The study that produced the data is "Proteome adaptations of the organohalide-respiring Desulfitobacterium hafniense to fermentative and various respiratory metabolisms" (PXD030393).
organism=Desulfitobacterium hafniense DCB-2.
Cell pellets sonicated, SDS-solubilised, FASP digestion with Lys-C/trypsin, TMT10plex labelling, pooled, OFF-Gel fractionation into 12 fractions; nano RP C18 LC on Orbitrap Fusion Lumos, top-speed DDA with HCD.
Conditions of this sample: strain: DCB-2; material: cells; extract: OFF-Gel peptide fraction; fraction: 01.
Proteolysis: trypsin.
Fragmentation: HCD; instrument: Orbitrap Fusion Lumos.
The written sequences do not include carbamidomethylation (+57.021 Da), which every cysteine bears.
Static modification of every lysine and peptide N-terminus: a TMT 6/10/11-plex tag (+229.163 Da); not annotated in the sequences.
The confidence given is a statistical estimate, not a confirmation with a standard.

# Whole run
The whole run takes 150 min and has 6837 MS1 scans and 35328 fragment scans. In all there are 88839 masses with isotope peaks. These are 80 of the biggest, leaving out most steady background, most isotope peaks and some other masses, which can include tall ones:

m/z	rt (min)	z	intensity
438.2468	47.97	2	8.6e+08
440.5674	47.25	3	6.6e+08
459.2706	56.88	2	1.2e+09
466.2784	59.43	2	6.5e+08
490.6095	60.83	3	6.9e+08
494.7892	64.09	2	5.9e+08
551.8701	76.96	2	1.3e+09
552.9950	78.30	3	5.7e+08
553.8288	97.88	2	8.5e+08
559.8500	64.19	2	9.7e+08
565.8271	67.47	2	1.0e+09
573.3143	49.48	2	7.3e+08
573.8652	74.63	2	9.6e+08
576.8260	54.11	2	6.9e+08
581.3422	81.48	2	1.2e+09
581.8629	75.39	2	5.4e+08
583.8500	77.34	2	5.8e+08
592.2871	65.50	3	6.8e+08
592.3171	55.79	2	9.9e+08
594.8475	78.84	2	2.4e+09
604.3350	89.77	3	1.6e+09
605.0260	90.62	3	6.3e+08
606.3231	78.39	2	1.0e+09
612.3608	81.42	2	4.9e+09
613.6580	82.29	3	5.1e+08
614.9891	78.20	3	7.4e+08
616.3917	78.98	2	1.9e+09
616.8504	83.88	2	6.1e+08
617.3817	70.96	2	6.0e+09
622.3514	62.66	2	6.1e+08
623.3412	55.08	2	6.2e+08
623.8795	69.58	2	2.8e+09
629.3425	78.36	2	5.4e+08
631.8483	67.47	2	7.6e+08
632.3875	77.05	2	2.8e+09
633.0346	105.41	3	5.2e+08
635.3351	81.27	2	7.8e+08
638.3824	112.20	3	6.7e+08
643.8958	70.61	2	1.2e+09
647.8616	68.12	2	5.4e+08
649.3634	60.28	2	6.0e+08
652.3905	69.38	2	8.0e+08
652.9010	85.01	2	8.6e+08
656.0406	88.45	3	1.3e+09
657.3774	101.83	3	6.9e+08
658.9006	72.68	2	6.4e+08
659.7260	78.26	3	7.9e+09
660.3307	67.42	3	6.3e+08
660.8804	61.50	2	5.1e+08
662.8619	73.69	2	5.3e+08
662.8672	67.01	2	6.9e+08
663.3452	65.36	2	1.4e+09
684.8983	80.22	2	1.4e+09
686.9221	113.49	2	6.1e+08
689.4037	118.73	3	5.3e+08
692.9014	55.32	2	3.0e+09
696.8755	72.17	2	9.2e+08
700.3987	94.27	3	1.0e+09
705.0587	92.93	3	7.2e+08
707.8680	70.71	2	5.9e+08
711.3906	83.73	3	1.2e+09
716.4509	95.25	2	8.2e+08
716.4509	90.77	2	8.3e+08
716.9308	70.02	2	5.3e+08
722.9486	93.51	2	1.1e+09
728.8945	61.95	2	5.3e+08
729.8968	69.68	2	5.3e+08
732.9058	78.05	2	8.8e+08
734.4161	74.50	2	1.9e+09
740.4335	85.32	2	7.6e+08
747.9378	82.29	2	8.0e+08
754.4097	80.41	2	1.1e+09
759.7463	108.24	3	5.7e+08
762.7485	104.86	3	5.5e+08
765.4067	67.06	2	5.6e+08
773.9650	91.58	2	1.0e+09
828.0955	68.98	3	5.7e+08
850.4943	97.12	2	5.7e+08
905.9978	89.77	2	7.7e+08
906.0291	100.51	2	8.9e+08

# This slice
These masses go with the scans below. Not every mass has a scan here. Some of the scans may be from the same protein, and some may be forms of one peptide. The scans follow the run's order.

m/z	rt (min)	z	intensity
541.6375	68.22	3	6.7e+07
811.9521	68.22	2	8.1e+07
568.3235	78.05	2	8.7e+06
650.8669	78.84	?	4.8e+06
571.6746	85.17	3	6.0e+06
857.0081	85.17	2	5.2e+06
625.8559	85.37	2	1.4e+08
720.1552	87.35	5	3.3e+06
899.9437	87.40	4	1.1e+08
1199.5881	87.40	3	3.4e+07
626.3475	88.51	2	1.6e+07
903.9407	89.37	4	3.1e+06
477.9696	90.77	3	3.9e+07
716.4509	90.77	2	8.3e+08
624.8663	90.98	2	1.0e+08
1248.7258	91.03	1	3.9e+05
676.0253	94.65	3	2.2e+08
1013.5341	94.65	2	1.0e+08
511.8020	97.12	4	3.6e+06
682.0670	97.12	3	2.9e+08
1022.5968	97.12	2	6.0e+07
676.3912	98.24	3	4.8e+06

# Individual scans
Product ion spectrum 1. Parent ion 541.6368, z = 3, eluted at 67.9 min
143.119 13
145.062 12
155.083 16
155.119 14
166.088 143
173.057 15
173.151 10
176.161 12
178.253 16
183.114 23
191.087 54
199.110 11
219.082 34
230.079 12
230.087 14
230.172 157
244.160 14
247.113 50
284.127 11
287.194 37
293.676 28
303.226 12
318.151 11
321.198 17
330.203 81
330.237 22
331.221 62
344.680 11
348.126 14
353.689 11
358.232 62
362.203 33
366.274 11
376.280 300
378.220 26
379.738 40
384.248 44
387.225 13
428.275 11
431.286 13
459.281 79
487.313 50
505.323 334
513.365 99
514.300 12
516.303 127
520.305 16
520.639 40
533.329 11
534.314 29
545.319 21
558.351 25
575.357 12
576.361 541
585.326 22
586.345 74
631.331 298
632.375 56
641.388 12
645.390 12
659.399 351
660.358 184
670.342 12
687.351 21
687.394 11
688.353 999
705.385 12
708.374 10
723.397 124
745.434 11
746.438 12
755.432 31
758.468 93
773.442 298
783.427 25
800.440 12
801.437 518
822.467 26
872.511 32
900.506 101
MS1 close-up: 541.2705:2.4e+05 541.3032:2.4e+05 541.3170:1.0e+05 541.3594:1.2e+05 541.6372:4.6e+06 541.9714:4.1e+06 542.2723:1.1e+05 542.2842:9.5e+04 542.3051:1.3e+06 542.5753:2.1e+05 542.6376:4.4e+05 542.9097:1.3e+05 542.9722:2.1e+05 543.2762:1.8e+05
Assignments: y1 at 376.280 | y2 at 505.323 | y3 at 576.361 | y4 at 723.397 | y4++ at 362.203 | y5 at 822.467 | b1 at 287.194 | b2 at 358.232 | b3 at 459.281 | b4 at 516.303 | b5 at 631.331 | b6 at 688.353 | b7 at 801.437 | b8 at 900.506 | y2-H2O at 487.313 | y2-H2O++ at 244.160 | y3-H2O at 558.351 | y4-CH4SO at 659.399 | y4-H2O at 705.385 | y4-CH4SO++ at 330.203 | y4-NH3++ at 353.689 | y5-CH4SO at 758.468 | b6-H2O at 670.342 | b7-H2O at 783.427 | a2 at 330.237 | a3 at 431.286 | a6 at 660.358 | a7 at 773.442 | a8 at 872.511 | p-CH4SO+++ at 520.305 | int GD-CO at 145.062 | int GD at 173.057 | int M[Oxidation]A-CO at 191.087 | int M[Oxidation]A at 219.082 | int GDG at 230.079 | int VM[Oxidation] at 247.113 | int VM[Oxidation]A at 318.151 | int M[Oxidation]AE at 348.126 | tag ion at 230.172
Ranking:
* GATGDGIVM[Oxidation]AEK (99%)

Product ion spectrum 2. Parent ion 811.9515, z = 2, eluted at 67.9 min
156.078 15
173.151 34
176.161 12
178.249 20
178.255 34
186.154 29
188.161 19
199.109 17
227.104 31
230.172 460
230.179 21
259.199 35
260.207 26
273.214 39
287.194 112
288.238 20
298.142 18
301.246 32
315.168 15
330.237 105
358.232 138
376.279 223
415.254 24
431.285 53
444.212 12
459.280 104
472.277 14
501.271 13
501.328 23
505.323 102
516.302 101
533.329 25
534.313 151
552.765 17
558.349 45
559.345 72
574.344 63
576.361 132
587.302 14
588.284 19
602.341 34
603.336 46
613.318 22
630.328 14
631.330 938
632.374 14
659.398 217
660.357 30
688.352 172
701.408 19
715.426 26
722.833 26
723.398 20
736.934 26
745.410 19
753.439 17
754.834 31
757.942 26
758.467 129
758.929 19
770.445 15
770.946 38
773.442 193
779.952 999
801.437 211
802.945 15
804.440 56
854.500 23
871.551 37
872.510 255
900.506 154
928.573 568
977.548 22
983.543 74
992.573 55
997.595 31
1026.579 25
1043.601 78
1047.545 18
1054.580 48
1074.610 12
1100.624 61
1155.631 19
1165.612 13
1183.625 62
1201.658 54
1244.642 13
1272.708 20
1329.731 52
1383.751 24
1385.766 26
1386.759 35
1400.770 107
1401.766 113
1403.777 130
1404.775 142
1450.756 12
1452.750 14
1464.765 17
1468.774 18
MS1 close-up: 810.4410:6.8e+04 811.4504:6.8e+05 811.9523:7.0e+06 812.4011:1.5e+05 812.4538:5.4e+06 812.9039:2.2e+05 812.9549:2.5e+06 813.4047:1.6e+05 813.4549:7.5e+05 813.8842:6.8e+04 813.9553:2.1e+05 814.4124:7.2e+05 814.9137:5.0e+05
Same neutral mass as scan 1, in a different charge state and at about the same time. The peaks in common include that scan's b5, b6, b7, b8, y1, y2, y3 and y4.
Assignments: y1 at 376.279 | y2 at 505.323 | y3 at 576.361 | y4 at 723.398 | y7 at 992.573 | b1 at 287.194 | b2 at 358.232 | b3 at 459.280 | b4 at 516.302 | b5 at 631.330 | b6 at 688.352 | b7 at 801.437 | b8 at 900.506 | b9 at 1047.545 | y3-H2O at 558.349 | y4-CH4SO at 659.398 | y5-CH4SO at 758.467 | y6-CH4SO at 871.551 | y7-CH4SO at 928.573 | y8-CH4SO at 1043.601 | y9-CH4SO at 1100.624 | y11-CH4SO at 1272.708 | b5-H2O at 613.318 | b9-CH4SO at 983.543 | b10-CH4SO at 1054.580 | b11-CH4SO at 1183.625 | a1 at 259.199 | a2 at 330.237 | a3 at 431.285 | a5 at 603.336 | a6 at 660.357 | a7 at 773.442 | a8 at 872.510 | p-CH4SO++ at 779.952 | p-H2O++ at 802.945 | tag ion at 230.172
Ranking:
* GATGDGIVM[Oxidation]AEK (99%)

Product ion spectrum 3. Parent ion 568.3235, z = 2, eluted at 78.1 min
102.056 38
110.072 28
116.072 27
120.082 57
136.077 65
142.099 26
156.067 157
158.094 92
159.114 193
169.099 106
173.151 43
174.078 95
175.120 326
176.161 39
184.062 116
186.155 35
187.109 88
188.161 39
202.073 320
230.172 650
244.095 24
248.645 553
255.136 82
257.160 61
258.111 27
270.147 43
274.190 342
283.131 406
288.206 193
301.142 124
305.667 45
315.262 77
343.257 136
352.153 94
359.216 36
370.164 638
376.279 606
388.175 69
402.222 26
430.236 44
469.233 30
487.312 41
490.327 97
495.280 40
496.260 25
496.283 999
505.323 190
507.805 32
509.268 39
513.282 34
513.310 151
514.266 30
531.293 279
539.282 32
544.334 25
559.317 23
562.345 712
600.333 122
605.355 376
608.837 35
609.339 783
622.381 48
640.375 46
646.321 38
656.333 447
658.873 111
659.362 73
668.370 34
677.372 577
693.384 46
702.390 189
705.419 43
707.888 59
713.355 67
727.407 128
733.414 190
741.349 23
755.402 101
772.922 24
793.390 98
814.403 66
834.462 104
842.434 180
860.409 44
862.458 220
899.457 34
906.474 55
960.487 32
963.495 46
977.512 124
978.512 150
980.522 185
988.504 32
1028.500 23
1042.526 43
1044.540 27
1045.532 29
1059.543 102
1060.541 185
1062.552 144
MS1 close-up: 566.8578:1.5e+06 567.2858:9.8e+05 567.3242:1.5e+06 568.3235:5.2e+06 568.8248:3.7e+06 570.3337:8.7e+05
Assignments: y1 at 175.120 | y2 at 274.190 | y4 at 531.293 | y5 at 646.321 | y6 at 793.390 | b1 at 343.257 | b2 at 490.327 | b3 at 605.355 | b4 at 733.414 | b5 at 862.458 | y1-NH3 at 158.094 | y2-NH3 at 257.160 | y4-H2O at 513.282 | y4-NH3 at 514.266 | a1 at 315.262 | a4 at 705.419 | a5 at 834.462 | p-H2O++ at 559.317 | imm(E) at 102.056 | imm(F) at 120.082 | tag ion at 230.172
Ranking:
* LFDQEVR (99%)

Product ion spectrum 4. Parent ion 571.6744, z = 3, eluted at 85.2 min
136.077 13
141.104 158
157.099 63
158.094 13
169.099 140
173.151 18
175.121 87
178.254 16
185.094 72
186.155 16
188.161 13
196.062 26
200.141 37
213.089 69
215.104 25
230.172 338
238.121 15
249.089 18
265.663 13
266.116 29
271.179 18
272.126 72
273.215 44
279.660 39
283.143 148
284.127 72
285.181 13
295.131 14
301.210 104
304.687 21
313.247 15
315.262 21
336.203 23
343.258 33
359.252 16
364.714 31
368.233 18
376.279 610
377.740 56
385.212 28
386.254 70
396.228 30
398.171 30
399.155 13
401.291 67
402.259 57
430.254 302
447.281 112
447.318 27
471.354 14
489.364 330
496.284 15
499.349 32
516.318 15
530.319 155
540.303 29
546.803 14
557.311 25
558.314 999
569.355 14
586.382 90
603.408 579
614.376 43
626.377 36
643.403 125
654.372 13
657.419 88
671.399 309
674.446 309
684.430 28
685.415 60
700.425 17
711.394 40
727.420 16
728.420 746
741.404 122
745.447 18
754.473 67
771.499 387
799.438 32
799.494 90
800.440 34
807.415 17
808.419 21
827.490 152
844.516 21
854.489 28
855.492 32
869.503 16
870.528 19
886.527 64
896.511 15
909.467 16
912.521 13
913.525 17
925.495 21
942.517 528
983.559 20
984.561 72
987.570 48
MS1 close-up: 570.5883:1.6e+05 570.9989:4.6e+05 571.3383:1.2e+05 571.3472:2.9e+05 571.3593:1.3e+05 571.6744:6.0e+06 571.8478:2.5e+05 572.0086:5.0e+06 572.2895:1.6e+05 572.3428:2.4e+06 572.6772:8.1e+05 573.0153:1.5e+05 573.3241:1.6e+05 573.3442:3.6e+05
Assignments: y1 at 376.279 | y2 at 489.364 | y3 at 603.408 | y4 at 674.446 | y5 at 771.499 | y5++ at 386.254 | y6 at 886.527 | b1 at 301.210 | b2 at 430.254 | b3 at 558.314 | b4 at 671.399 | b5 at 728.420 | b6 at 827.490 | b7 at 942.517 | y1-NH3 at 359.252 | y2-H2O at 471.354 | y3-NH3 at 586.382 | y4-NH3 at 657.419 | y5-NH3 at 754.473 | y5-NH3++ at 377.740 | y6-NH3 at 869.503 | y9-H2O++ at 569.355 | b3-H2O at 540.303 | b4-NH3 at 654.372 | b5-NH3 at 711.394 | b7-NH3 at 925.495 | a1 at 273.215 | a2 at 402.259 | a3 at 530.319 | a4 at 643.403 | a5 at 700.425 | a6 at 799.494 | int PA-CO at 141.104 | int GV at 157.099 | int PA at 169.099 | int DP-CO at 185.094 | int DP at 213.089 | int VD at 215.104 | int GVD at 272.126 | int PAN at 283.143 | int DPA at 284.127 | int IGVD at 385.212 | int PANL at 396.228 | int DPAN at 398.171 | tag ion at 230.172
Ranking:
* AEQIGVDPANLK (99%)

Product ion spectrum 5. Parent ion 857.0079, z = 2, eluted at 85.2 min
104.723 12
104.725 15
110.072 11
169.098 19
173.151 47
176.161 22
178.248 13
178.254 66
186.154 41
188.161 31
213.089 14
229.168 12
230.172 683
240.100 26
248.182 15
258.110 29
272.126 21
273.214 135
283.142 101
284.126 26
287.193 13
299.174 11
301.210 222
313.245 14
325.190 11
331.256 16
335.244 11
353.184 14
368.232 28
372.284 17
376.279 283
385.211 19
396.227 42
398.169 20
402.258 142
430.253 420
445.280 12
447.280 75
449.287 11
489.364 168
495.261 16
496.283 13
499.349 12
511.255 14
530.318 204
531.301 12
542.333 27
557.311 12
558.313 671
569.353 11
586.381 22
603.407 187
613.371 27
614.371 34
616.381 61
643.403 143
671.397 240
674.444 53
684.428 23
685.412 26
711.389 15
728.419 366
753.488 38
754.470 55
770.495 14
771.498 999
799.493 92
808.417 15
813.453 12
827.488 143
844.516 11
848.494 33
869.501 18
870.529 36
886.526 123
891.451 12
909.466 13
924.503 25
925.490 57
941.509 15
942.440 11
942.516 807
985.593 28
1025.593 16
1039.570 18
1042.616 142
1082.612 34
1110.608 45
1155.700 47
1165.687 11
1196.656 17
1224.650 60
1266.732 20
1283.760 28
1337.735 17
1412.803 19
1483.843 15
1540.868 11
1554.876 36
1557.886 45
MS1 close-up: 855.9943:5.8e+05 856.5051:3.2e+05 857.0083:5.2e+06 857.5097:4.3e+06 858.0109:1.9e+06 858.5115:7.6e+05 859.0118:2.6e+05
The same neutral mass as scan 4, in a different charge state and at about the same time. The peaks in common include that scan's b6, b7, y1, y2, y3, y4, y5 and y6.
Assignments: y1 at 376.279 | y2 at 489.364 | y3 at 603.407 | y4 at 674.444 | y5 at 771.498 | y6 at 886.526 | y7 at 985.593 | y8 at 1042.616 | y9 at 1155.700 | y10 at 1283.760 | y11 at 1412.803 | b1 at 301.210 | b2 at 430.253 | b3 at 558.313 | b4 at 671.397 | b5 at 728.419 | b6 at 827.488 | b7 at 942.516 | b8 at 1039.570 | b9 at 1110.608 | b10 at 1224.650 | b11 at 1337.735 | y3-NH3 at 586.381 | y5-NH3 at 754.470 | y6-NH3 at 869.501 | y8-NH3 at 1025.593 | y9-H2O++ at 569.353 | y10-NH3 at 1266.732 | b5-NH3 at 711.389 | b7-H2O at 924.503 | b7-NH3 at 925.490 | a1 at 273.214 | a2 at 402.258 | a3 at 530.318 | a4 at 643.403 | a6 at 799.493 | a9 at 1082.612 | a10 at 1196.656 | p-NH3++ at 848.494 | int PA at 169.098 | int DP at 213.089 | int EQ-H2O at 240.100 | int EQ at 258.110 | int GVD at 272.126 | int PAN at 283.142 | int DPA at 284.126 | int QIG at 299.174 | int IGVD at 385.211 | int PANL at 396.227 | int DPAN at 398.169 | tag ion at 230.172
Ranking:
* AEQIGVDPANLK (99%)

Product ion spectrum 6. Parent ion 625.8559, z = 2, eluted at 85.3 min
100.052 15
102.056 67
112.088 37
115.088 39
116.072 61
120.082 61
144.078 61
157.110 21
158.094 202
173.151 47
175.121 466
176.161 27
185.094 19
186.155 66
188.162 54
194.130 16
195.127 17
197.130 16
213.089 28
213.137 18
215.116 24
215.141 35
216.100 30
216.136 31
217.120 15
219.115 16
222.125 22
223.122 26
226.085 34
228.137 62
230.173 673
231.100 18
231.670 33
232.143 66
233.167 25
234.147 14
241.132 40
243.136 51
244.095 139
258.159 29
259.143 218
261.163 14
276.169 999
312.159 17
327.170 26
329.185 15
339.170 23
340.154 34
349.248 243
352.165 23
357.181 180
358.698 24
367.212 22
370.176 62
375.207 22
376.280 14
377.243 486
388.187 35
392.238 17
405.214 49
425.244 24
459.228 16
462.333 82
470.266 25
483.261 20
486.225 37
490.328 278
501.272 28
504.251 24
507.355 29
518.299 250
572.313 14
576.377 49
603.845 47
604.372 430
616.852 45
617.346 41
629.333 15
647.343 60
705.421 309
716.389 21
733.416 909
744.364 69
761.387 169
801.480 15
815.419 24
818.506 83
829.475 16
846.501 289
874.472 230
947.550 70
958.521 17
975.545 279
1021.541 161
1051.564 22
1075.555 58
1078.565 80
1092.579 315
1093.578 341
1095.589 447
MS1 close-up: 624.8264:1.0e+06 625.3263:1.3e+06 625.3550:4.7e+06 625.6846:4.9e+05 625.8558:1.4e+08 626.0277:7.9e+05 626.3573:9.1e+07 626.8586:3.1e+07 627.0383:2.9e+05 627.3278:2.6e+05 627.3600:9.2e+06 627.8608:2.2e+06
Assignments: y1 at 175.121 | y2 at 276.169 | y3 at 405.214 | y4 at 518.299 | y5 at 647.343 | y6 at 761.387 | y7 at 874.472 | b1 at 377.243 | b2 at 490.328 | b3 at 604.372 | b4 at 733.416 | b5 at 846.501 | b6 at 975.545 | y1-H2O at 157.110 | y1-NH3 at 158.094 | y2-H2O at 258.159 | y2-NH3 at 259.143 | y3-NH3 at 388.187 | y4-NH3 at 501.272 | y5-H2O at 629.333 | y6-NH3 at 744.364 | b4-NH3 at 716.389 | b5-NH3 at 829.475 | b6-NH3 at 958.521 | a1 at 349.248 | a2 at 462.333 | a3 at 576.377 | a4 at 705.421 | a5 at 818.506 | a6 at 947.550 | p-H2O++ at 616.852 | p-NH3++ at 617.346 | int ET-H2O at 213.089 | int EL-CO at 215.141 | int NE-CO at 216.100 | int NE-H2O at 226.085 | int IN at 228.137 | int ET at 231.100 | int EL at 243.136 | int NE at 244.095 | int INE-H2O at 339.170 | int INE at 357.181 | int INEL at 470.266 | int NELE at 486.225 | imm(E) at 102.056 | imm(R-NH3) at 112.088 | imm(F) at 120.082 | tag ion at 230.173
Ranking:
* FINELETR (99%)

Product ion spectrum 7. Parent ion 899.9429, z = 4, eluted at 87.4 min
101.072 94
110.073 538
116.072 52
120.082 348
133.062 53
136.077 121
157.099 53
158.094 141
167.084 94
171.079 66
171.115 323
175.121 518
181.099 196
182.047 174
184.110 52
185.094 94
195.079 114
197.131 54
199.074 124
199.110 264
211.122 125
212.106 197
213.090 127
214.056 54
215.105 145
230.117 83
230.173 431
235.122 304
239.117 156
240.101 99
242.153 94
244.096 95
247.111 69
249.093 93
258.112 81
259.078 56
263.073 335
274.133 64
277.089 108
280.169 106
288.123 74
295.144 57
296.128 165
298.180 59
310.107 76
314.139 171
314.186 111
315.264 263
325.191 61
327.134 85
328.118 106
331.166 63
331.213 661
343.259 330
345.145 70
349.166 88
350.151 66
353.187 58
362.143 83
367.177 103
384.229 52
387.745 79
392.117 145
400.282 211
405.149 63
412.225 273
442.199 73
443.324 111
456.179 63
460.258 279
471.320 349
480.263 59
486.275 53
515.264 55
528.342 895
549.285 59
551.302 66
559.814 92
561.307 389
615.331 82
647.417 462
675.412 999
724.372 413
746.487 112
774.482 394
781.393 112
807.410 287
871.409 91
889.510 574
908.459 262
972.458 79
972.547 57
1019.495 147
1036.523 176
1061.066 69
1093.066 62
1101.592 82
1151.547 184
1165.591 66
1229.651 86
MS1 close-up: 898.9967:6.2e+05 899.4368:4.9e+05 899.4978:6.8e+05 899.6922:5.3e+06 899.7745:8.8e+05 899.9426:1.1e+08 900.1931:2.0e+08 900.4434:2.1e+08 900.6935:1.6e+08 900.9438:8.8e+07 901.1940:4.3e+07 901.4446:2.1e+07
Assignments: y1 at 175.121 | y3 at 331.213 | y4 at 460.258 | y5 at 561.307 | y6 at 724.372 | y7 at 871.409 | y8 at 972.458 | b1 at 343.259 | b2 at 400.282 | b3 at 471.320 | b4 at 528.342 | b5 at 675.412 | b6 at 774.482 | b7 at 889.510 | b9 at 1165.591 | y1-NH3 at 158.094 | y3-NH3 at 314.186 | y7-CH4SO at 807.410 | y8-CH4SO at 908.459 | y9-CH4SO at 1036.523 | y10-CH4SO at 1151.547 | b8-CH4SO at 972.547 | b9-CH4SO at 1101.592 | b10-CH4SO at 1229.651 | a1 at 315.264 | a3 at 443.324 | a5 at 647.417 | a6 at 746.487 | int GV at 157.099 | int PT-CO at 171.115 | int PT-H2O at 181.099 | int NP-CO at 184.110 | int PT at 199.110 | int TH-CO at 211.122 | int NP at 212.106 | int VD at 215.105 | int QT at 230.117 | int HP at 235.122 | int TH at 239.117 | int EQ-H2O at 240.101 | int QI at 242.153 | int DQ at 244.096 | int TM[Oxidation] at 249.093 | int EQ at 258.112 | int M[Oxidation]E-H2O at 259.078 | int DM[Oxidation] at 263.073 | int M[Oxidation]E at 277.089 | int PTV-H2O at 280.169 | int TEG at 288.123 | int PTD-H2O at 296.128 | int PTV at 298.180 | int PTD at 314.139 | int TDQ-H2O at 327.134 | int TDQ at 345.145 | int QTH-H2O at 349.166 | int VDM[Oxidation] at 362.143 | int QTH at 367.177 | int DM[Oxidation]E at 392.117 | int M[Oxidation]EQ at 405.149 | int PTVN at 412.225 | int PTDQ at 442.199 | int IQTH at 480.263 | imm(Q) at 101.072 | imm(H) at 110.073 | imm(F) at 120.082 | imm(Y) at 136.077 | tag ion at 230.173
Ranking:
* IGAGFVDM[Oxidation]EQIQTHPTVNPTDQTM[Oxidation]YTEGVR (99%)

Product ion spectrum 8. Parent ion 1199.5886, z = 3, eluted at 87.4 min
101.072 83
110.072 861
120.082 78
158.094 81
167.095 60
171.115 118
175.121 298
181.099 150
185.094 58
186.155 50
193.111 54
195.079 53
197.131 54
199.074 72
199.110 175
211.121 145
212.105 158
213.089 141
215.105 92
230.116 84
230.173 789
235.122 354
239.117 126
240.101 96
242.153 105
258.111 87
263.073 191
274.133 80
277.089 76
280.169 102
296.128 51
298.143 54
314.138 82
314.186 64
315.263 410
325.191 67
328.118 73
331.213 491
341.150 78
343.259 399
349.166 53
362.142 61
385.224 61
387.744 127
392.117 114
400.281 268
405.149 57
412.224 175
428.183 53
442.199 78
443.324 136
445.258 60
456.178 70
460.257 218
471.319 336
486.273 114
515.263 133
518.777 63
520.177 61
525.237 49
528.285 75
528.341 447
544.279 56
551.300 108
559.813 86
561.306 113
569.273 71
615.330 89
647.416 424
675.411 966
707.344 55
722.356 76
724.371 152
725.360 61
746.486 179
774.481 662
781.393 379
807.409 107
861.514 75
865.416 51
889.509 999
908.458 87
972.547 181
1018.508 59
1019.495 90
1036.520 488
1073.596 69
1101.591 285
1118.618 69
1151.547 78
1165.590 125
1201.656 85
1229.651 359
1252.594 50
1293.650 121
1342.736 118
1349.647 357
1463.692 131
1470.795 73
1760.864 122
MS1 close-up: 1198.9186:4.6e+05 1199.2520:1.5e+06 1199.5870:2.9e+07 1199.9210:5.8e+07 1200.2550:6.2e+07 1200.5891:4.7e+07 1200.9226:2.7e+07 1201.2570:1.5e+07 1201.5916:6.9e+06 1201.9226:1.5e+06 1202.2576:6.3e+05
Same neutral mass as scan 7, in a different charge state and at about the same time. The peaks in common include that scan's b6, b7, b9, y1, y3, y4, y5 and y6.
Assignments: y1 at 175.121 | y3 at 331.213 | y4 at 460.257 | y5 at 561.306 | y6 at 724.371 | b1 at 343.259 | b2 at 400.281 | b3 at 471.319 | b4 at 528.341 | b5 at 675.411 | b6 at 774.481 | b7 at 889.509 | b9 at 1165.590 | b10 at 1293.650 | y1-NH3 at 158.094 | y3-NH3 at 314.186 | y5-NH3 at 544.279 | y6-NH3 at 707.344 | y7-CH4SO at 807.409 | y8-CH4SO at 908.458 | y9-CH4SO at 1036.520 | y10-CH4SO at 1151.547 | y11-CH4SO at 1252.594 | y12-CH4SO at 1349.647 | y13-CH4SO at 1463.692 | y16-CH4SO at 1760.864 | b8-CH4SO at 972.547 | b9-CH4SO at 1101.591 | b10-CH4SO at 1229.651 | b11-CH4SO at 1342.736 | b12-CH4SO at 1470.795 | a1 at 315.263 | a3 at 443.324 | a5 at 647.416 | a6 at 746.486 | a7 at 861.514 | int PT-CO at 171.115 | int PT-H2O at 181.099 | int PT at 199.110 | int TH-CO at 211.121 | int NP at 212.105 | int VD at 215.105 | int QT at 230.116 | int HP at 235.122 | int TH at 239.117 | int EQ-H2O at 240.101 | int QI at 242.153 | int EQ at 258.111 | int DM[Oxidation] at 263.073 | int M[Oxidation]E at 277.089 | int PTD-H2O at 296.128 | int PTD at 314.138 | int VDM[Oxidation] at 362.142 | int DM[Oxidation]E at 392.117 | int M[Oxidation]EQ at 405.149 | int PTVN at 412.224 | int NPTD at 428.183 | int PTDQ at 442.199 | int DM[Oxidation]EQ at 520.177 | imm(Q) at 101.072 | imm(H) at 110.072 | imm(F) at 120.082 | tag ion at 230.173
Ranking:
* IGAGFVDM[Oxidation]EQIQTHPTVNPTDQTM[Oxidation]YTEGVR (99%)

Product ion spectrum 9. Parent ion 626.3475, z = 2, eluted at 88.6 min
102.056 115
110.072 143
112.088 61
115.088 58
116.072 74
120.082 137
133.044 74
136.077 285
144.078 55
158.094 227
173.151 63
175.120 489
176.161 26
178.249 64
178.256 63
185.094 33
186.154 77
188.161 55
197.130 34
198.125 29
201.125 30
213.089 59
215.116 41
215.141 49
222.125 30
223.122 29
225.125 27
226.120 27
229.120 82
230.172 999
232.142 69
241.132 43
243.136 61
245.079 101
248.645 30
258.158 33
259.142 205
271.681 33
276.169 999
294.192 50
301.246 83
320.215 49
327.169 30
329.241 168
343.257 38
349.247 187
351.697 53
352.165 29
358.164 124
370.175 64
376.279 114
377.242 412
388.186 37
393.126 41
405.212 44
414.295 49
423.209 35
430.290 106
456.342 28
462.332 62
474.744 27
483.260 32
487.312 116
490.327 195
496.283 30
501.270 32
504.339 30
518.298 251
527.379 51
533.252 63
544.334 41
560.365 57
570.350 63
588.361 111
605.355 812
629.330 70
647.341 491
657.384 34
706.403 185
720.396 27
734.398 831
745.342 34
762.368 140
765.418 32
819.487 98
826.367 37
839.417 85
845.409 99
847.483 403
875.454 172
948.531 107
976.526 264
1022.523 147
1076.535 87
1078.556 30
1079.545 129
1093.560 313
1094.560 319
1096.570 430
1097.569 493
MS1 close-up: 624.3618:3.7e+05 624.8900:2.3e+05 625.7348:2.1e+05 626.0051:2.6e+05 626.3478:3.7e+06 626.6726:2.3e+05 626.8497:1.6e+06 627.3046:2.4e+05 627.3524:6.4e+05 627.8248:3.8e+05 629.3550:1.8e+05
Compared with scan 6, this peptide measures about 0.98 Da heavier. The peaks in common include that scan's b1, b2, y1, y2, y3, y4 and y5. Moved by the same mass: scan 6's b3 to 605.355, b4 to 734.398, b5 to 847.483, b6 to 976.526, y6 to 762.368.
Assignments: y1 at 175.120 | y2 at 276.169 | y3 at 405.212 | y4 at 518.298 | y5 at 647.341 | y6 at 762.368 | y7 at 875.454 | b1 at 377.242 | b2 at 490.327 | b3 at 605.355 | b4 at 734.398 | b5 at 847.483 | b6 at 976.526 | y1-NH3 at 158.094 | y2-H2O at 258.158 | y2-NH3 at 259.142 | y3-NH3 at 388.186 | y4-NH3 at 501.270 | y5-H2O at 629.330 | y6-NH3 at 745.342 | a1 at 349.247 | a2 at 462.332 | a4 at 706.403 | a5 at 819.487 | a6 at 948.531 | int IN[Deamidated]-CO at 201.125 | int EL-CO at 215.141 | int EL-H2O at 225.125 | int IN[Deamidated] at 229.120 | int EL at 243.136 | int N[Deamidated]E at 245.079 | int IN[Deamidated]E at 358.164 | imm(E) at 102.056 | imm(R-NH3) at 112.088 | imm(F) at 120.082 | tag ion at 230.172
Ranking:
* FIN[Deamidated]ELETR (99%)

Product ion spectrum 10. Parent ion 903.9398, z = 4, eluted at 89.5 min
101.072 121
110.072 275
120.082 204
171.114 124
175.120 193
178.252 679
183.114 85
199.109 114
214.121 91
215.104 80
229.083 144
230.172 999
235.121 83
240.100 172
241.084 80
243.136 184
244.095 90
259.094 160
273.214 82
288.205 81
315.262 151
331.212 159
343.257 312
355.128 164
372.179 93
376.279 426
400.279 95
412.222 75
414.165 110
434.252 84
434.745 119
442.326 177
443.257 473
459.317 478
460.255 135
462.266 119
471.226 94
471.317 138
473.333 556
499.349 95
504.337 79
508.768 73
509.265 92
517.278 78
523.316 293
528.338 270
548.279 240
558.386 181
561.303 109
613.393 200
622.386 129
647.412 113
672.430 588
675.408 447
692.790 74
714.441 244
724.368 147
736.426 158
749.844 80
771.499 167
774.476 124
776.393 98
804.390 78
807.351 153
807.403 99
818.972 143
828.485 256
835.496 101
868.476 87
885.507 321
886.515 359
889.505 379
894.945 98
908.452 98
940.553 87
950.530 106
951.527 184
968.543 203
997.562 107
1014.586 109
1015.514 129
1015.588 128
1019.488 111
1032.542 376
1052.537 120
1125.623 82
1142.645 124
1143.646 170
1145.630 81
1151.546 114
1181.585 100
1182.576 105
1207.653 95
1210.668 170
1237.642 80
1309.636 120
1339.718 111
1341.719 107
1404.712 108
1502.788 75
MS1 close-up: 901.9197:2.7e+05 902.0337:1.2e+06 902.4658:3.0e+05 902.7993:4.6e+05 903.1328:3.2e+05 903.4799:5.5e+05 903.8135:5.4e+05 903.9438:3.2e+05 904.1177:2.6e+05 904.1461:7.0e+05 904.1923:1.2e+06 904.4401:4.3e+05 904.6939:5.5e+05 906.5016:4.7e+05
Relative to scan 8, the neutral mass is about 15.99 Da heavier. Recurring here: that scan's b5, b6, b7, y1, y3, y4, y5 and y6. Moved by the same mass: that scan's b9 to 1181.585, b10 to 1309.636.
Assignments: y1 at 175.120 | y3 at 331.212 | y4 at 460.255 | y5 at 561.303 | y6 at 724.368 | b1 at 343.257 | b2 at 400.279 | b3 at 471.317 | b4 at 528.338 | b5 at 675.408 | b6 at 774.476 | b7 at 889.505 | b8 at 1052.537 | b9 at 1181.585 | b10 at 1309.636 | b14++ at 894.945 | y7-CH4SO at 807.403 | y8-CH4SO at 908.452 | y10-CH4SO at 1151.546 | b11-H2O at 1404.712 | a1 at 315.262 | a5 at 647.412 | int PTVN at 412.222 | imm(Q) at 101.072 | imm(H) at 110.072 | imm(F) at 120.082 | tag ion at 230.172
Ranking:
* IGAGFVDM[Dioxidation]EQIQTHPTVNPTDQTM[Oxidation]YTEGVR (70%)
* IGAGFVDM[Dioxidation]EQIQTHPTVNP[Oxidation]TDQTMYTEGVR (10%)
* IGAGFVDM[Dioxidation]EQIQTHP[Oxidation]TVNPTDQTMYTEGVR (10%)

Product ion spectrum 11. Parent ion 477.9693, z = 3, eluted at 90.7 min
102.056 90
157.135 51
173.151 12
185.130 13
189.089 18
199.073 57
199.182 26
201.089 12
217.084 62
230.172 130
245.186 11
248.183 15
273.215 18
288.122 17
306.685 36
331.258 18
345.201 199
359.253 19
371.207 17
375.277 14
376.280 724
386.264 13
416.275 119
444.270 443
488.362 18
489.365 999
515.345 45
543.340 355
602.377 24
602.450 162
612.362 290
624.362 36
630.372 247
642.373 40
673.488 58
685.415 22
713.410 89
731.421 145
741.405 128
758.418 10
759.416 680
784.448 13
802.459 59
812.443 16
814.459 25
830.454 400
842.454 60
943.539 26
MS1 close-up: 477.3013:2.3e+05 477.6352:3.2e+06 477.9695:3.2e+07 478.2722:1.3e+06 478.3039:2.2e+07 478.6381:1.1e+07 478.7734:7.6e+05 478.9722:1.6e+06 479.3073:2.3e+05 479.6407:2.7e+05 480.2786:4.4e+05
Assignments: y1 at 376.280 | y2 at 489.365 | y2++ at 245.186 | y3 at 602.450 | y4 at 673.488 | b1 at 345.201 | b2 at 444.270 | b3 at 543.340 | b4 at 630.372 | b5 at 759.416 | b6 at 830.454 | b7 at 943.539 | y1-NH3 at 359.253 | b4-H2O at 612.362 | b5-H2O at 741.405 | b6-H2O at 812.443 | a2 at 416.275 | a3 at 515.345 | a4 at 602.377 | a5 at 731.421 | a6 at 802.459 | int AI-CO at 157.135 | int AI at 185.130 | int SE-CO at 189.089 | int SE-H2O at 199.073 | int EA at 201.089 | int SE at 217.084 | int SEA at 288.122 | imm(E) at 102.056 | tag ion at 230.172
Ranking:
* DVVSEAILK (99%)

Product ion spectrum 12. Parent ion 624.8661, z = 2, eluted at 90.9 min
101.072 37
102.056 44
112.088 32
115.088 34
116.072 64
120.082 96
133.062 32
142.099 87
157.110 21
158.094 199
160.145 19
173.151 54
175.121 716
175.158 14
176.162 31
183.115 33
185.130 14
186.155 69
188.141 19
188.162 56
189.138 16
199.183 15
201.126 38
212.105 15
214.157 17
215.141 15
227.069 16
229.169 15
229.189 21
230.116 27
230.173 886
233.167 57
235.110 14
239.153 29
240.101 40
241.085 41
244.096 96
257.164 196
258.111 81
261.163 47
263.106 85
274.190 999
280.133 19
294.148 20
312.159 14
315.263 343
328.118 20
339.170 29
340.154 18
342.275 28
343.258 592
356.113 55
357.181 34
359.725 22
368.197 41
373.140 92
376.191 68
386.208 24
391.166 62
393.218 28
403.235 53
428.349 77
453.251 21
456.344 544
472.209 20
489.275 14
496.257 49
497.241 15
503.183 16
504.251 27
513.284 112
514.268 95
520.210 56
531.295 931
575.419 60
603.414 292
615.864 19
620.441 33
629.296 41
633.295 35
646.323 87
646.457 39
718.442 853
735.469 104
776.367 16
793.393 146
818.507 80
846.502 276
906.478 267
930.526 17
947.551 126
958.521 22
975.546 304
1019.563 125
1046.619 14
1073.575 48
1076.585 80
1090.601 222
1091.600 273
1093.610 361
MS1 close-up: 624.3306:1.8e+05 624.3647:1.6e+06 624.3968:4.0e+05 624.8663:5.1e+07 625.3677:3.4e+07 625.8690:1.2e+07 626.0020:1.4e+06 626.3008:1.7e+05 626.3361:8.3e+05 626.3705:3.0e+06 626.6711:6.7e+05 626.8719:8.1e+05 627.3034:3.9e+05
Compared with scan 3, the neutral mass is about 113.09 Da heavier. The peaks in common include scan 3's b1, y1, y2, y4, y5 and y6. Shifted by that mass: scan 3's b2 to 603.414 (b3 here), b3 to 718.442 (b4 here), b4 to 846.502 (b5 here), b5 to 975.546 (b6 here).
Assignments: y1 at 175.121 | y2 at 274.190 | y3 at 403.235 | y4 at 531.295 | y5 at 646.323 | y6 at 793.393 | y7 at 906.478 | b1 at 343.258 | b2 at 456.344 | b3 at 603.414 | b4 at 718.442 | b5 at 846.502 | b6 at 975.546 | y1-H2O at 157.110 | y1-NH3 at 158.094 | y2-NH3 at 257.164 | y3-NH3 at 386.208 | y4-H2O at 513.284 | y4-NH3 at 514.268 | y5-NH3 at 629.296 | y6-NH3 at 776.367 | b6-NH3 at 958.521 | a1 at 315.263 | a2 at 428.349 | a3 at 575.419 | a5 at 818.507 | a6 at 947.551 | p-H2O++ at 615.864 | int QE-CO at 230.116 | int LF-CO at 233.167 | int FD-CO at 235.110 | int QE-H2O at 240.101 | int DQ at 244.096 | int QE at 258.111 | int LF at 261.163 | int FD at 263.106 | int QEV-H2O at 339.170 | int QEV at 357.181 | int DQE at 373.140 | int LFD at 376.191 | int FDQ at 391.166 | int DQEV at 472.209 | int LFDQ at 504.251 | int FDQE at 520.210 | imm(Q) at 101.072 | imm(E) at 102.056 | imm(R-NH3) at 112.088 | imm(F) at 120.082 | tag ion at 230.173
Ranking:
* LLFDQEVR (99%)

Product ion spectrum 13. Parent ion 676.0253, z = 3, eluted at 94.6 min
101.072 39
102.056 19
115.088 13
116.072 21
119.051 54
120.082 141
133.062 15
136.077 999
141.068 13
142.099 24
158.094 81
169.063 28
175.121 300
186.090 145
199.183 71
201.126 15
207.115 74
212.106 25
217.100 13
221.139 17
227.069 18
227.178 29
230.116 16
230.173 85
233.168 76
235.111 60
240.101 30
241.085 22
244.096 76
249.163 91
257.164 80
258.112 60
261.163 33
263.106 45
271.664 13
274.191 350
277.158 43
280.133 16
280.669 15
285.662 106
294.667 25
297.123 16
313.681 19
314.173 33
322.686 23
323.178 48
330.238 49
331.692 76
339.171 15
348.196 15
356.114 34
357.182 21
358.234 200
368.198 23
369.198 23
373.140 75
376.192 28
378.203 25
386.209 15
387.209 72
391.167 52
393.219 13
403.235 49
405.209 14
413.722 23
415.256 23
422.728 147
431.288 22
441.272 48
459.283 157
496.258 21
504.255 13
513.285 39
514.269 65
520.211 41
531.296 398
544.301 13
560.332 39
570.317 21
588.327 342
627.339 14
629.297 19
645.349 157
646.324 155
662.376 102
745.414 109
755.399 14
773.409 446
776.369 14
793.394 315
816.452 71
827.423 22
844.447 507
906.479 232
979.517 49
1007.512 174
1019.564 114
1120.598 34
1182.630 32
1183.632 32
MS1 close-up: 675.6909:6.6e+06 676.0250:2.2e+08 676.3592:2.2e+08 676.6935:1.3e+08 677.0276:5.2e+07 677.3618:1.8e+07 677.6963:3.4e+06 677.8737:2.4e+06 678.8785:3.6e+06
Against scan 12, this peptide measures about 777.34 Da heavier. The peaks in common include that scan's y1, y2, y3, y4, y5, y6 and y7. Shifted by that mass: scan 12's b1 to 1120.598 (b8 here).
Assignments: y1 at 175.121 | y2 at 274.191 | y3 at 403.235 | y4 at 531.296 | y5 at 646.324 | y6 at 793.394 | y7 at 906.479 | y8 at 1019.564 | y9 at 1182.630 | y10++ at 627.339 | b1 at 358.234 | b2 at 459.283 | b3 at 588.327 | b4 at 645.349 | b5 at 773.409 | b6 at 844.447 | b7 at 1007.512 | b8 at 1120.598 | y1-NH3 at 158.094 | y2-NH3 at 257.164 | y3-NH3 at 386.209 | y4-H2O at 513.285 | y4-NH3 at 514.269 | y5-NH3 at 629.297 | y6-NH3 at 776.369 | b2-H2O at 441.272 | b3-H2O at 570.317 | b5-H2O at 755.399 | b6-NH3 at 827.423 | a1 at 330.238 | a2 at 431.288 | a3 at 560.332 | a5 at 745.414 | a6 at 816.452 | a7 at 979.517 | int GQ at 186.090 | int LL-CO at 199.183 | int AY-CO at 207.115 | int LL at 227.178 | int QE-CO at 230.116 | int LF-CO at 233.168 | int AY at 235.111 | int QE-H2O at 240.101 | int DQ at 244.096 | int YL-CO at 249.163 | int QE at 258.112 | int LF at 261.163 | int FD at 263.106 | int YL at 277.158 | int QEV-H2O at 339.171 | int AYL at 348.196 | int QEV at 357.182 | int DQE at 373.140 | int LFD at 376.192 | int FDQ at 391.167 | int LFDQ at 504.255 | int FDQE at 520.211 | imm(Q) at 101.072 | imm(E) at 102.056 | imm(F) at 120.082 | imm(Y) at 136.077 | tag ion at 230.173 | y9 iso1 at 1183.632
Ranking:
* QTEGQAYLLFDQEVR (99%)

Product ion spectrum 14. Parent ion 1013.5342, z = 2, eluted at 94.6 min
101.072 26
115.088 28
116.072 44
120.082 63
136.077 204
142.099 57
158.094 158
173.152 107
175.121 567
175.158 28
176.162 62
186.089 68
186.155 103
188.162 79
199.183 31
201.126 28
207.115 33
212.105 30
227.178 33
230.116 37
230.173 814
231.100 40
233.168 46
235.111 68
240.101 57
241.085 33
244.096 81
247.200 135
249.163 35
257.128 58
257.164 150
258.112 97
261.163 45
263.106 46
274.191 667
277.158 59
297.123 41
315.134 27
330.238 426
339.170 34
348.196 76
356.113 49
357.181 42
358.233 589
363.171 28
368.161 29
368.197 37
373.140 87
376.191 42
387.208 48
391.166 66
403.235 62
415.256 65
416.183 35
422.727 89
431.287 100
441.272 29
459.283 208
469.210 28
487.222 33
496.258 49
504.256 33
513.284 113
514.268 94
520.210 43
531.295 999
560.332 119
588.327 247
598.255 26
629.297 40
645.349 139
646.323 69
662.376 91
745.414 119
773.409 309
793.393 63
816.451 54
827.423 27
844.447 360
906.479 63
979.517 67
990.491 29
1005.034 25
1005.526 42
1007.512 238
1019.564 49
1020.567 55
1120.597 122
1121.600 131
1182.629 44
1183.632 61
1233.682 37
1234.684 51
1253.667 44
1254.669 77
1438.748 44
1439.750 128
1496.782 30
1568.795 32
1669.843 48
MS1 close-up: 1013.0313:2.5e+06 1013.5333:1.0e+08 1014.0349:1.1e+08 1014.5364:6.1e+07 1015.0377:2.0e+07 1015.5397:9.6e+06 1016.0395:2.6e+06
The same neutral mass as scan 13, in a different charge state and at about the same time. Shared peaks include scan 13's y2, y3, y4, y5, y6, y7, y8 and y9.
Assignments: y1 at 175.121 | y2 at 274.191 | y3 at 403.235 | y4 at 531.295 | y5 at 646.323 | y6 at 793.393 | y7 at 906.479 | y8 at 1019.564 | y9 at 1182.629 | y10 at 1253.667 | y12 at 1438.748 | b1 at 358.233 | b2 at 459.283 | b3 at 588.327 | b4 at 645.349 | b5 at 773.409 | b6 at 844.447 | b7 at 1007.512 | b8 at 1120.597 | b9 at 1233.682 | y1-NH3 at 158.094 | y2-NH3 at 257.164 | y4-H2O at 513.284 | y4-NH3 at 514.268 | y5-NH3 at 629.297 | b2-H2O at 441.272 | b6-NH3 at 827.423 | b7-NH3 at 990.491 | a1 at 330.238 | a2 at 431.287 | a3 at 560.332 | a5 at 745.414 | a6 at 816.451 | a7 at 979.517 | p-NH3++ at 1005.034 | int GQ at 186.089 | int LL-CO at 199.183 | int AY-CO at 207.115 | int LL at 227.178 | int QE-CO at 230.116 | int TE at 231.100 | int LF-CO at 233.168 | int AY at 235.111 | int QE-H2O at 240.101 | int DQ at 244.096 | int YL-CO at 249.163 | int GQA at 257.128 | int QE at 258.112 | int LF at 261.163 | int FD at 263.106 | int YL at 277.158 | int EGQ-H2O at 297.123 | int EGQ at 315.134 | int QEV-H2O at 339.170 | int AYL at 348.196 | int QEV at 357.181 | int QAY at 363.171 | int DQE at 373.140 | int LFD at 376.191 | int FDQ at 391.166 | int TEGQ at 416.183 | int FDQE at 520.210 | imm(Q) at 101.072 | imm(F) at 120.082 | imm(Y) at 136.077 | tag ion at 230.173 | y8 iso1 at 1020.567 | b8 iso1 at 1121.600 | y9 iso1 at 1183.632 | b9 iso1 at 1234.684
Ranking:
* QTEGQAYLLFDQEVR (99%)

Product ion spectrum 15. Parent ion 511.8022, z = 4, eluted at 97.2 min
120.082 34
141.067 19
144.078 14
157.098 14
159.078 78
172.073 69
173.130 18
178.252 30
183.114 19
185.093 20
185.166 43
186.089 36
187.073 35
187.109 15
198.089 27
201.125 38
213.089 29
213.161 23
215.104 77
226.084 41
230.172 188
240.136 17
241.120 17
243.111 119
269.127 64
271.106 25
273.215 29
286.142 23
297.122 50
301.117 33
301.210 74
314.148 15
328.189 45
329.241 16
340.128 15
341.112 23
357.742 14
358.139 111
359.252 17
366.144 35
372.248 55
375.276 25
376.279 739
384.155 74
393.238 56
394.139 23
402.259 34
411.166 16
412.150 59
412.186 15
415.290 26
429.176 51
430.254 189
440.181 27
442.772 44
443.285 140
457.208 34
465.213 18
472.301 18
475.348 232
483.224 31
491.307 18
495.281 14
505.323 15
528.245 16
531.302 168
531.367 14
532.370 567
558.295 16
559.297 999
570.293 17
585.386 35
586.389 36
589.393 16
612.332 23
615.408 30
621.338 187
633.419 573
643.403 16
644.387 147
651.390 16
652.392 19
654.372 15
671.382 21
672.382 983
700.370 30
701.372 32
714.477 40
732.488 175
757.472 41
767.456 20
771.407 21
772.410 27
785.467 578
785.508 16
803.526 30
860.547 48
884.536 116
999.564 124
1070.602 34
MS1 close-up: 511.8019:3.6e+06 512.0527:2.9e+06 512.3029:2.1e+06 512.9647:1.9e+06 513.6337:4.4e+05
Assignments: y1 at 376.279 | y2 at 475.348 | y3 at 532.370 | y4 at 633.419 | y5 at 732.488 | y6 at 803.526 | y7 at 860.547 | b1 at 301.210 | b2 at 430.254 | b3 at 559.297 | b4 at 672.382 | b5 at 785.467 | b6 at 884.536 | b7 at 999.564 | b8 at 1070.602 | y1-NH3 at 359.252 | y4-H2O at 615.408 | y5-H2O at 714.477 | y5-H2O++ at 357.742 | y6-H2O at 785.508 | b4-H2O at 654.372 | b5-H2O at 767.456 | a1 at 273.215 | a3 at 531.302 | a4 at 644.387 | a5 at 757.472 | int TG-H2O at 141.067 | int NG-CO at 144.078 | int GV at 157.098 | int TG at 159.078 | int NG at 172.073 | int VT-CO at 173.130 | int VT-H2O at 183.114 | int LV-CO at 185.166 | int AN at 186.089 | int DA at 187.073 | int VD-CO at 187.109 | int VT at 201.125 | int LV at 213.161 | int VD at 215.104 | int ANG at 243.111 | int VDA at 286.142 | int DAN at 301.117 | int ANGA at 314.148 | int LVD at 328.189 | int DANG at 358.139 | tag ion at 230.172
Ranking:
* AEEILVDANGAVTGVK (99%)

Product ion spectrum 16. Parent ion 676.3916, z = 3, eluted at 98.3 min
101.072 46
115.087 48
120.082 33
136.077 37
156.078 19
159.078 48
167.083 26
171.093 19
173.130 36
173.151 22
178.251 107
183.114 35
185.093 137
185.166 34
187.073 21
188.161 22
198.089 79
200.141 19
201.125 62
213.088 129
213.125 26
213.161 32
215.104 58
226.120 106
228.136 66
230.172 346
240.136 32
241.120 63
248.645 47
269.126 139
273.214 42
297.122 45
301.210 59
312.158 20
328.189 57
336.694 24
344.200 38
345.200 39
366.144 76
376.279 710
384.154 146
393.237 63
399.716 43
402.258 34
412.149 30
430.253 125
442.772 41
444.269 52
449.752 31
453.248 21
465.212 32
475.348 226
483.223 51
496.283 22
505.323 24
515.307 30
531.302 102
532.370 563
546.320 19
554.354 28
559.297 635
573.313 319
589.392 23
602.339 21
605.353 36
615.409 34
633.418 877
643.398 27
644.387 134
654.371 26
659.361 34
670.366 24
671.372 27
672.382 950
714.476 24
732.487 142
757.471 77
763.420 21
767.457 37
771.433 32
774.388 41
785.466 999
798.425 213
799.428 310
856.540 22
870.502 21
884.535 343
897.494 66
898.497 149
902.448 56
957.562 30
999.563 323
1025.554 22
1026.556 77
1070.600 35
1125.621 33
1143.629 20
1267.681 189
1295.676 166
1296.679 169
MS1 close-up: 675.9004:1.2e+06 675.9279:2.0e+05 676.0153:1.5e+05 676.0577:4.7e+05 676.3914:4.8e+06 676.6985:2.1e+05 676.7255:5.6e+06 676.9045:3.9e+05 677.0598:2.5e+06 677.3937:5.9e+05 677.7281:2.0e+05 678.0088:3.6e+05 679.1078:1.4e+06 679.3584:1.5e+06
Compared with scan 15, this peptide measures about 17.03 Da lighter. Recurring here: that scan's b6, b7, b8, y1, y2, y3, y4 and y5.
Assignments: y1 at 376.279 | y2 at 475.348 | y3 at 532.370 | y4 at 633.418 | y5 at 732.487 | y8 at 957.562 | y10 at 1143.629 | b1 at 301.210 | b2 at 430.253 | b3 at 559.297 | b4 at 672.382 | b5 at 785.466 | b6 at 884.535 | b7 at 999.563 | b8 at 1070.600 | b11 at 1295.676 | y4-H2O at 615.409 | y5-H2O at 714.476 | y10-H2O at 1125.621 | b4-H2O at 654.371 | b5-H2O at 767.457 | a1 at 273.214 | a2 at 402.258 | a3 at 531.302 | a4 at 644.387 | a5 at 757.471 | a6 at 856.540 | a11 at 1267.681 | int TG at 159.078 | int VT-CO at 173.130 | int VT-H2O at 183.114 | int LV-CO at 185.166 | int DA at 187.073 | int VT at 201.125 | int LV at 213.161 | int VD at 215.104 | int GAV at 228.136 | int AN[Ammonia-loss]GA at 297.122 | int LVD at 328.189 | tag ion at 230.172 | b11 iso1 at 1296.679
Ranking:
* AEEILVDAN[Ammonia-loss]GAVTGVK (70%)

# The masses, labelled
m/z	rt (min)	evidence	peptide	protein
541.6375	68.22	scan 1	GATGDGIVM[Oxidation]AEK	Urocanate reductase (B8FUP4)
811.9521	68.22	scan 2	GATGDGIVM[Oxidation]AEK	Urocanate reductase (B8FUP4)
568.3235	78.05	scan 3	LFDQEVR	Urocanate reductase (B8FUP4)
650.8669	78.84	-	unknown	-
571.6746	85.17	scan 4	AEQIGVDPANLK	Urocanate reductase (B8FUP4)
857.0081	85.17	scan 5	AEQIGVDPANLK	Urocanate reductase (B8FUP4)
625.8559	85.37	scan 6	FINELETR	Urocanate reductase (B8FUP4)
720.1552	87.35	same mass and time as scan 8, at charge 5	IGAGFVDM[Oxidation]EQIQTHPTVNPTDQTM[Oxidation]YTEGVR	Urocanate reductase (B8FUP4)
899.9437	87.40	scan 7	IGAGFVDM[Oxidation]EQIQTHPTVNPTDQTM[Oxidation]YTEGVR	Urocanate reductase (B8FUP4)
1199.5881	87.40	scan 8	IGAGFVDM[Oxidation]EQIQTHPTVNPTDQTM[Oxidation]YTEGVR	Urocanate reductase (B8FUP4)
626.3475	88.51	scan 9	FIN[Deamidated]ELETR	Urocanate reductase (B8FUP4)
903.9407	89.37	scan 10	IGAGFVDM[Dioxidation]EQIQTHPTVNPTDQTM[Oxidation]YTEGVR (site uncertain)	Urocanate reductase (B8FUP4)
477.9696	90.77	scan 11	DVVSEAILK	Urocanate reductase (B8FUP4)
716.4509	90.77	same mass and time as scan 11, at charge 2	DVVSEAILK	Urocanate reductase (B8FUP4)
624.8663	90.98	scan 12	LLFDQEVR	Urocanate reductase (B8FUP4)
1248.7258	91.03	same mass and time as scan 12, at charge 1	LLFDQEVR	Urocanate reductase (B8FUP4)
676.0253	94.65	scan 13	QTEGQAYLLFDQEVR	Urocanate reductase (B8FUP4)
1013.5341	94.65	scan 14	QTEGQAYLLFDQEVR	Urocanate reductase (B8FUP4)
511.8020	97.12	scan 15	AEEILVDANGAVTGVK	Urocanate reductase (B8FUP4)
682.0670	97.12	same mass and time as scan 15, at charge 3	AEEILVDANGAVTGVK	Urocanate reductase (B8FUP4)
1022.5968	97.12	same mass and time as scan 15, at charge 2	AEEILVDANGAVTGVK	Urocanate reductase (B8FUP4)
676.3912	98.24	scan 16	AEEILVDAN[Ammonia-loss]GAVTGVK (uncertain)	Urocanate reductase (B8FUP4), if the peptide is right

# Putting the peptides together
- Scans 1, 2, 3, 4, 5, 6, 7, 8, 9, 10, 11, 12, 13, 14 and 15: 9 peptides of Urocanate reductase (Dhaf_4309, B8FUP4). These scans cover residues 195-210, 256-297, 311-342 and 367-378 of its 598 residues. Scan 16 may belong here too.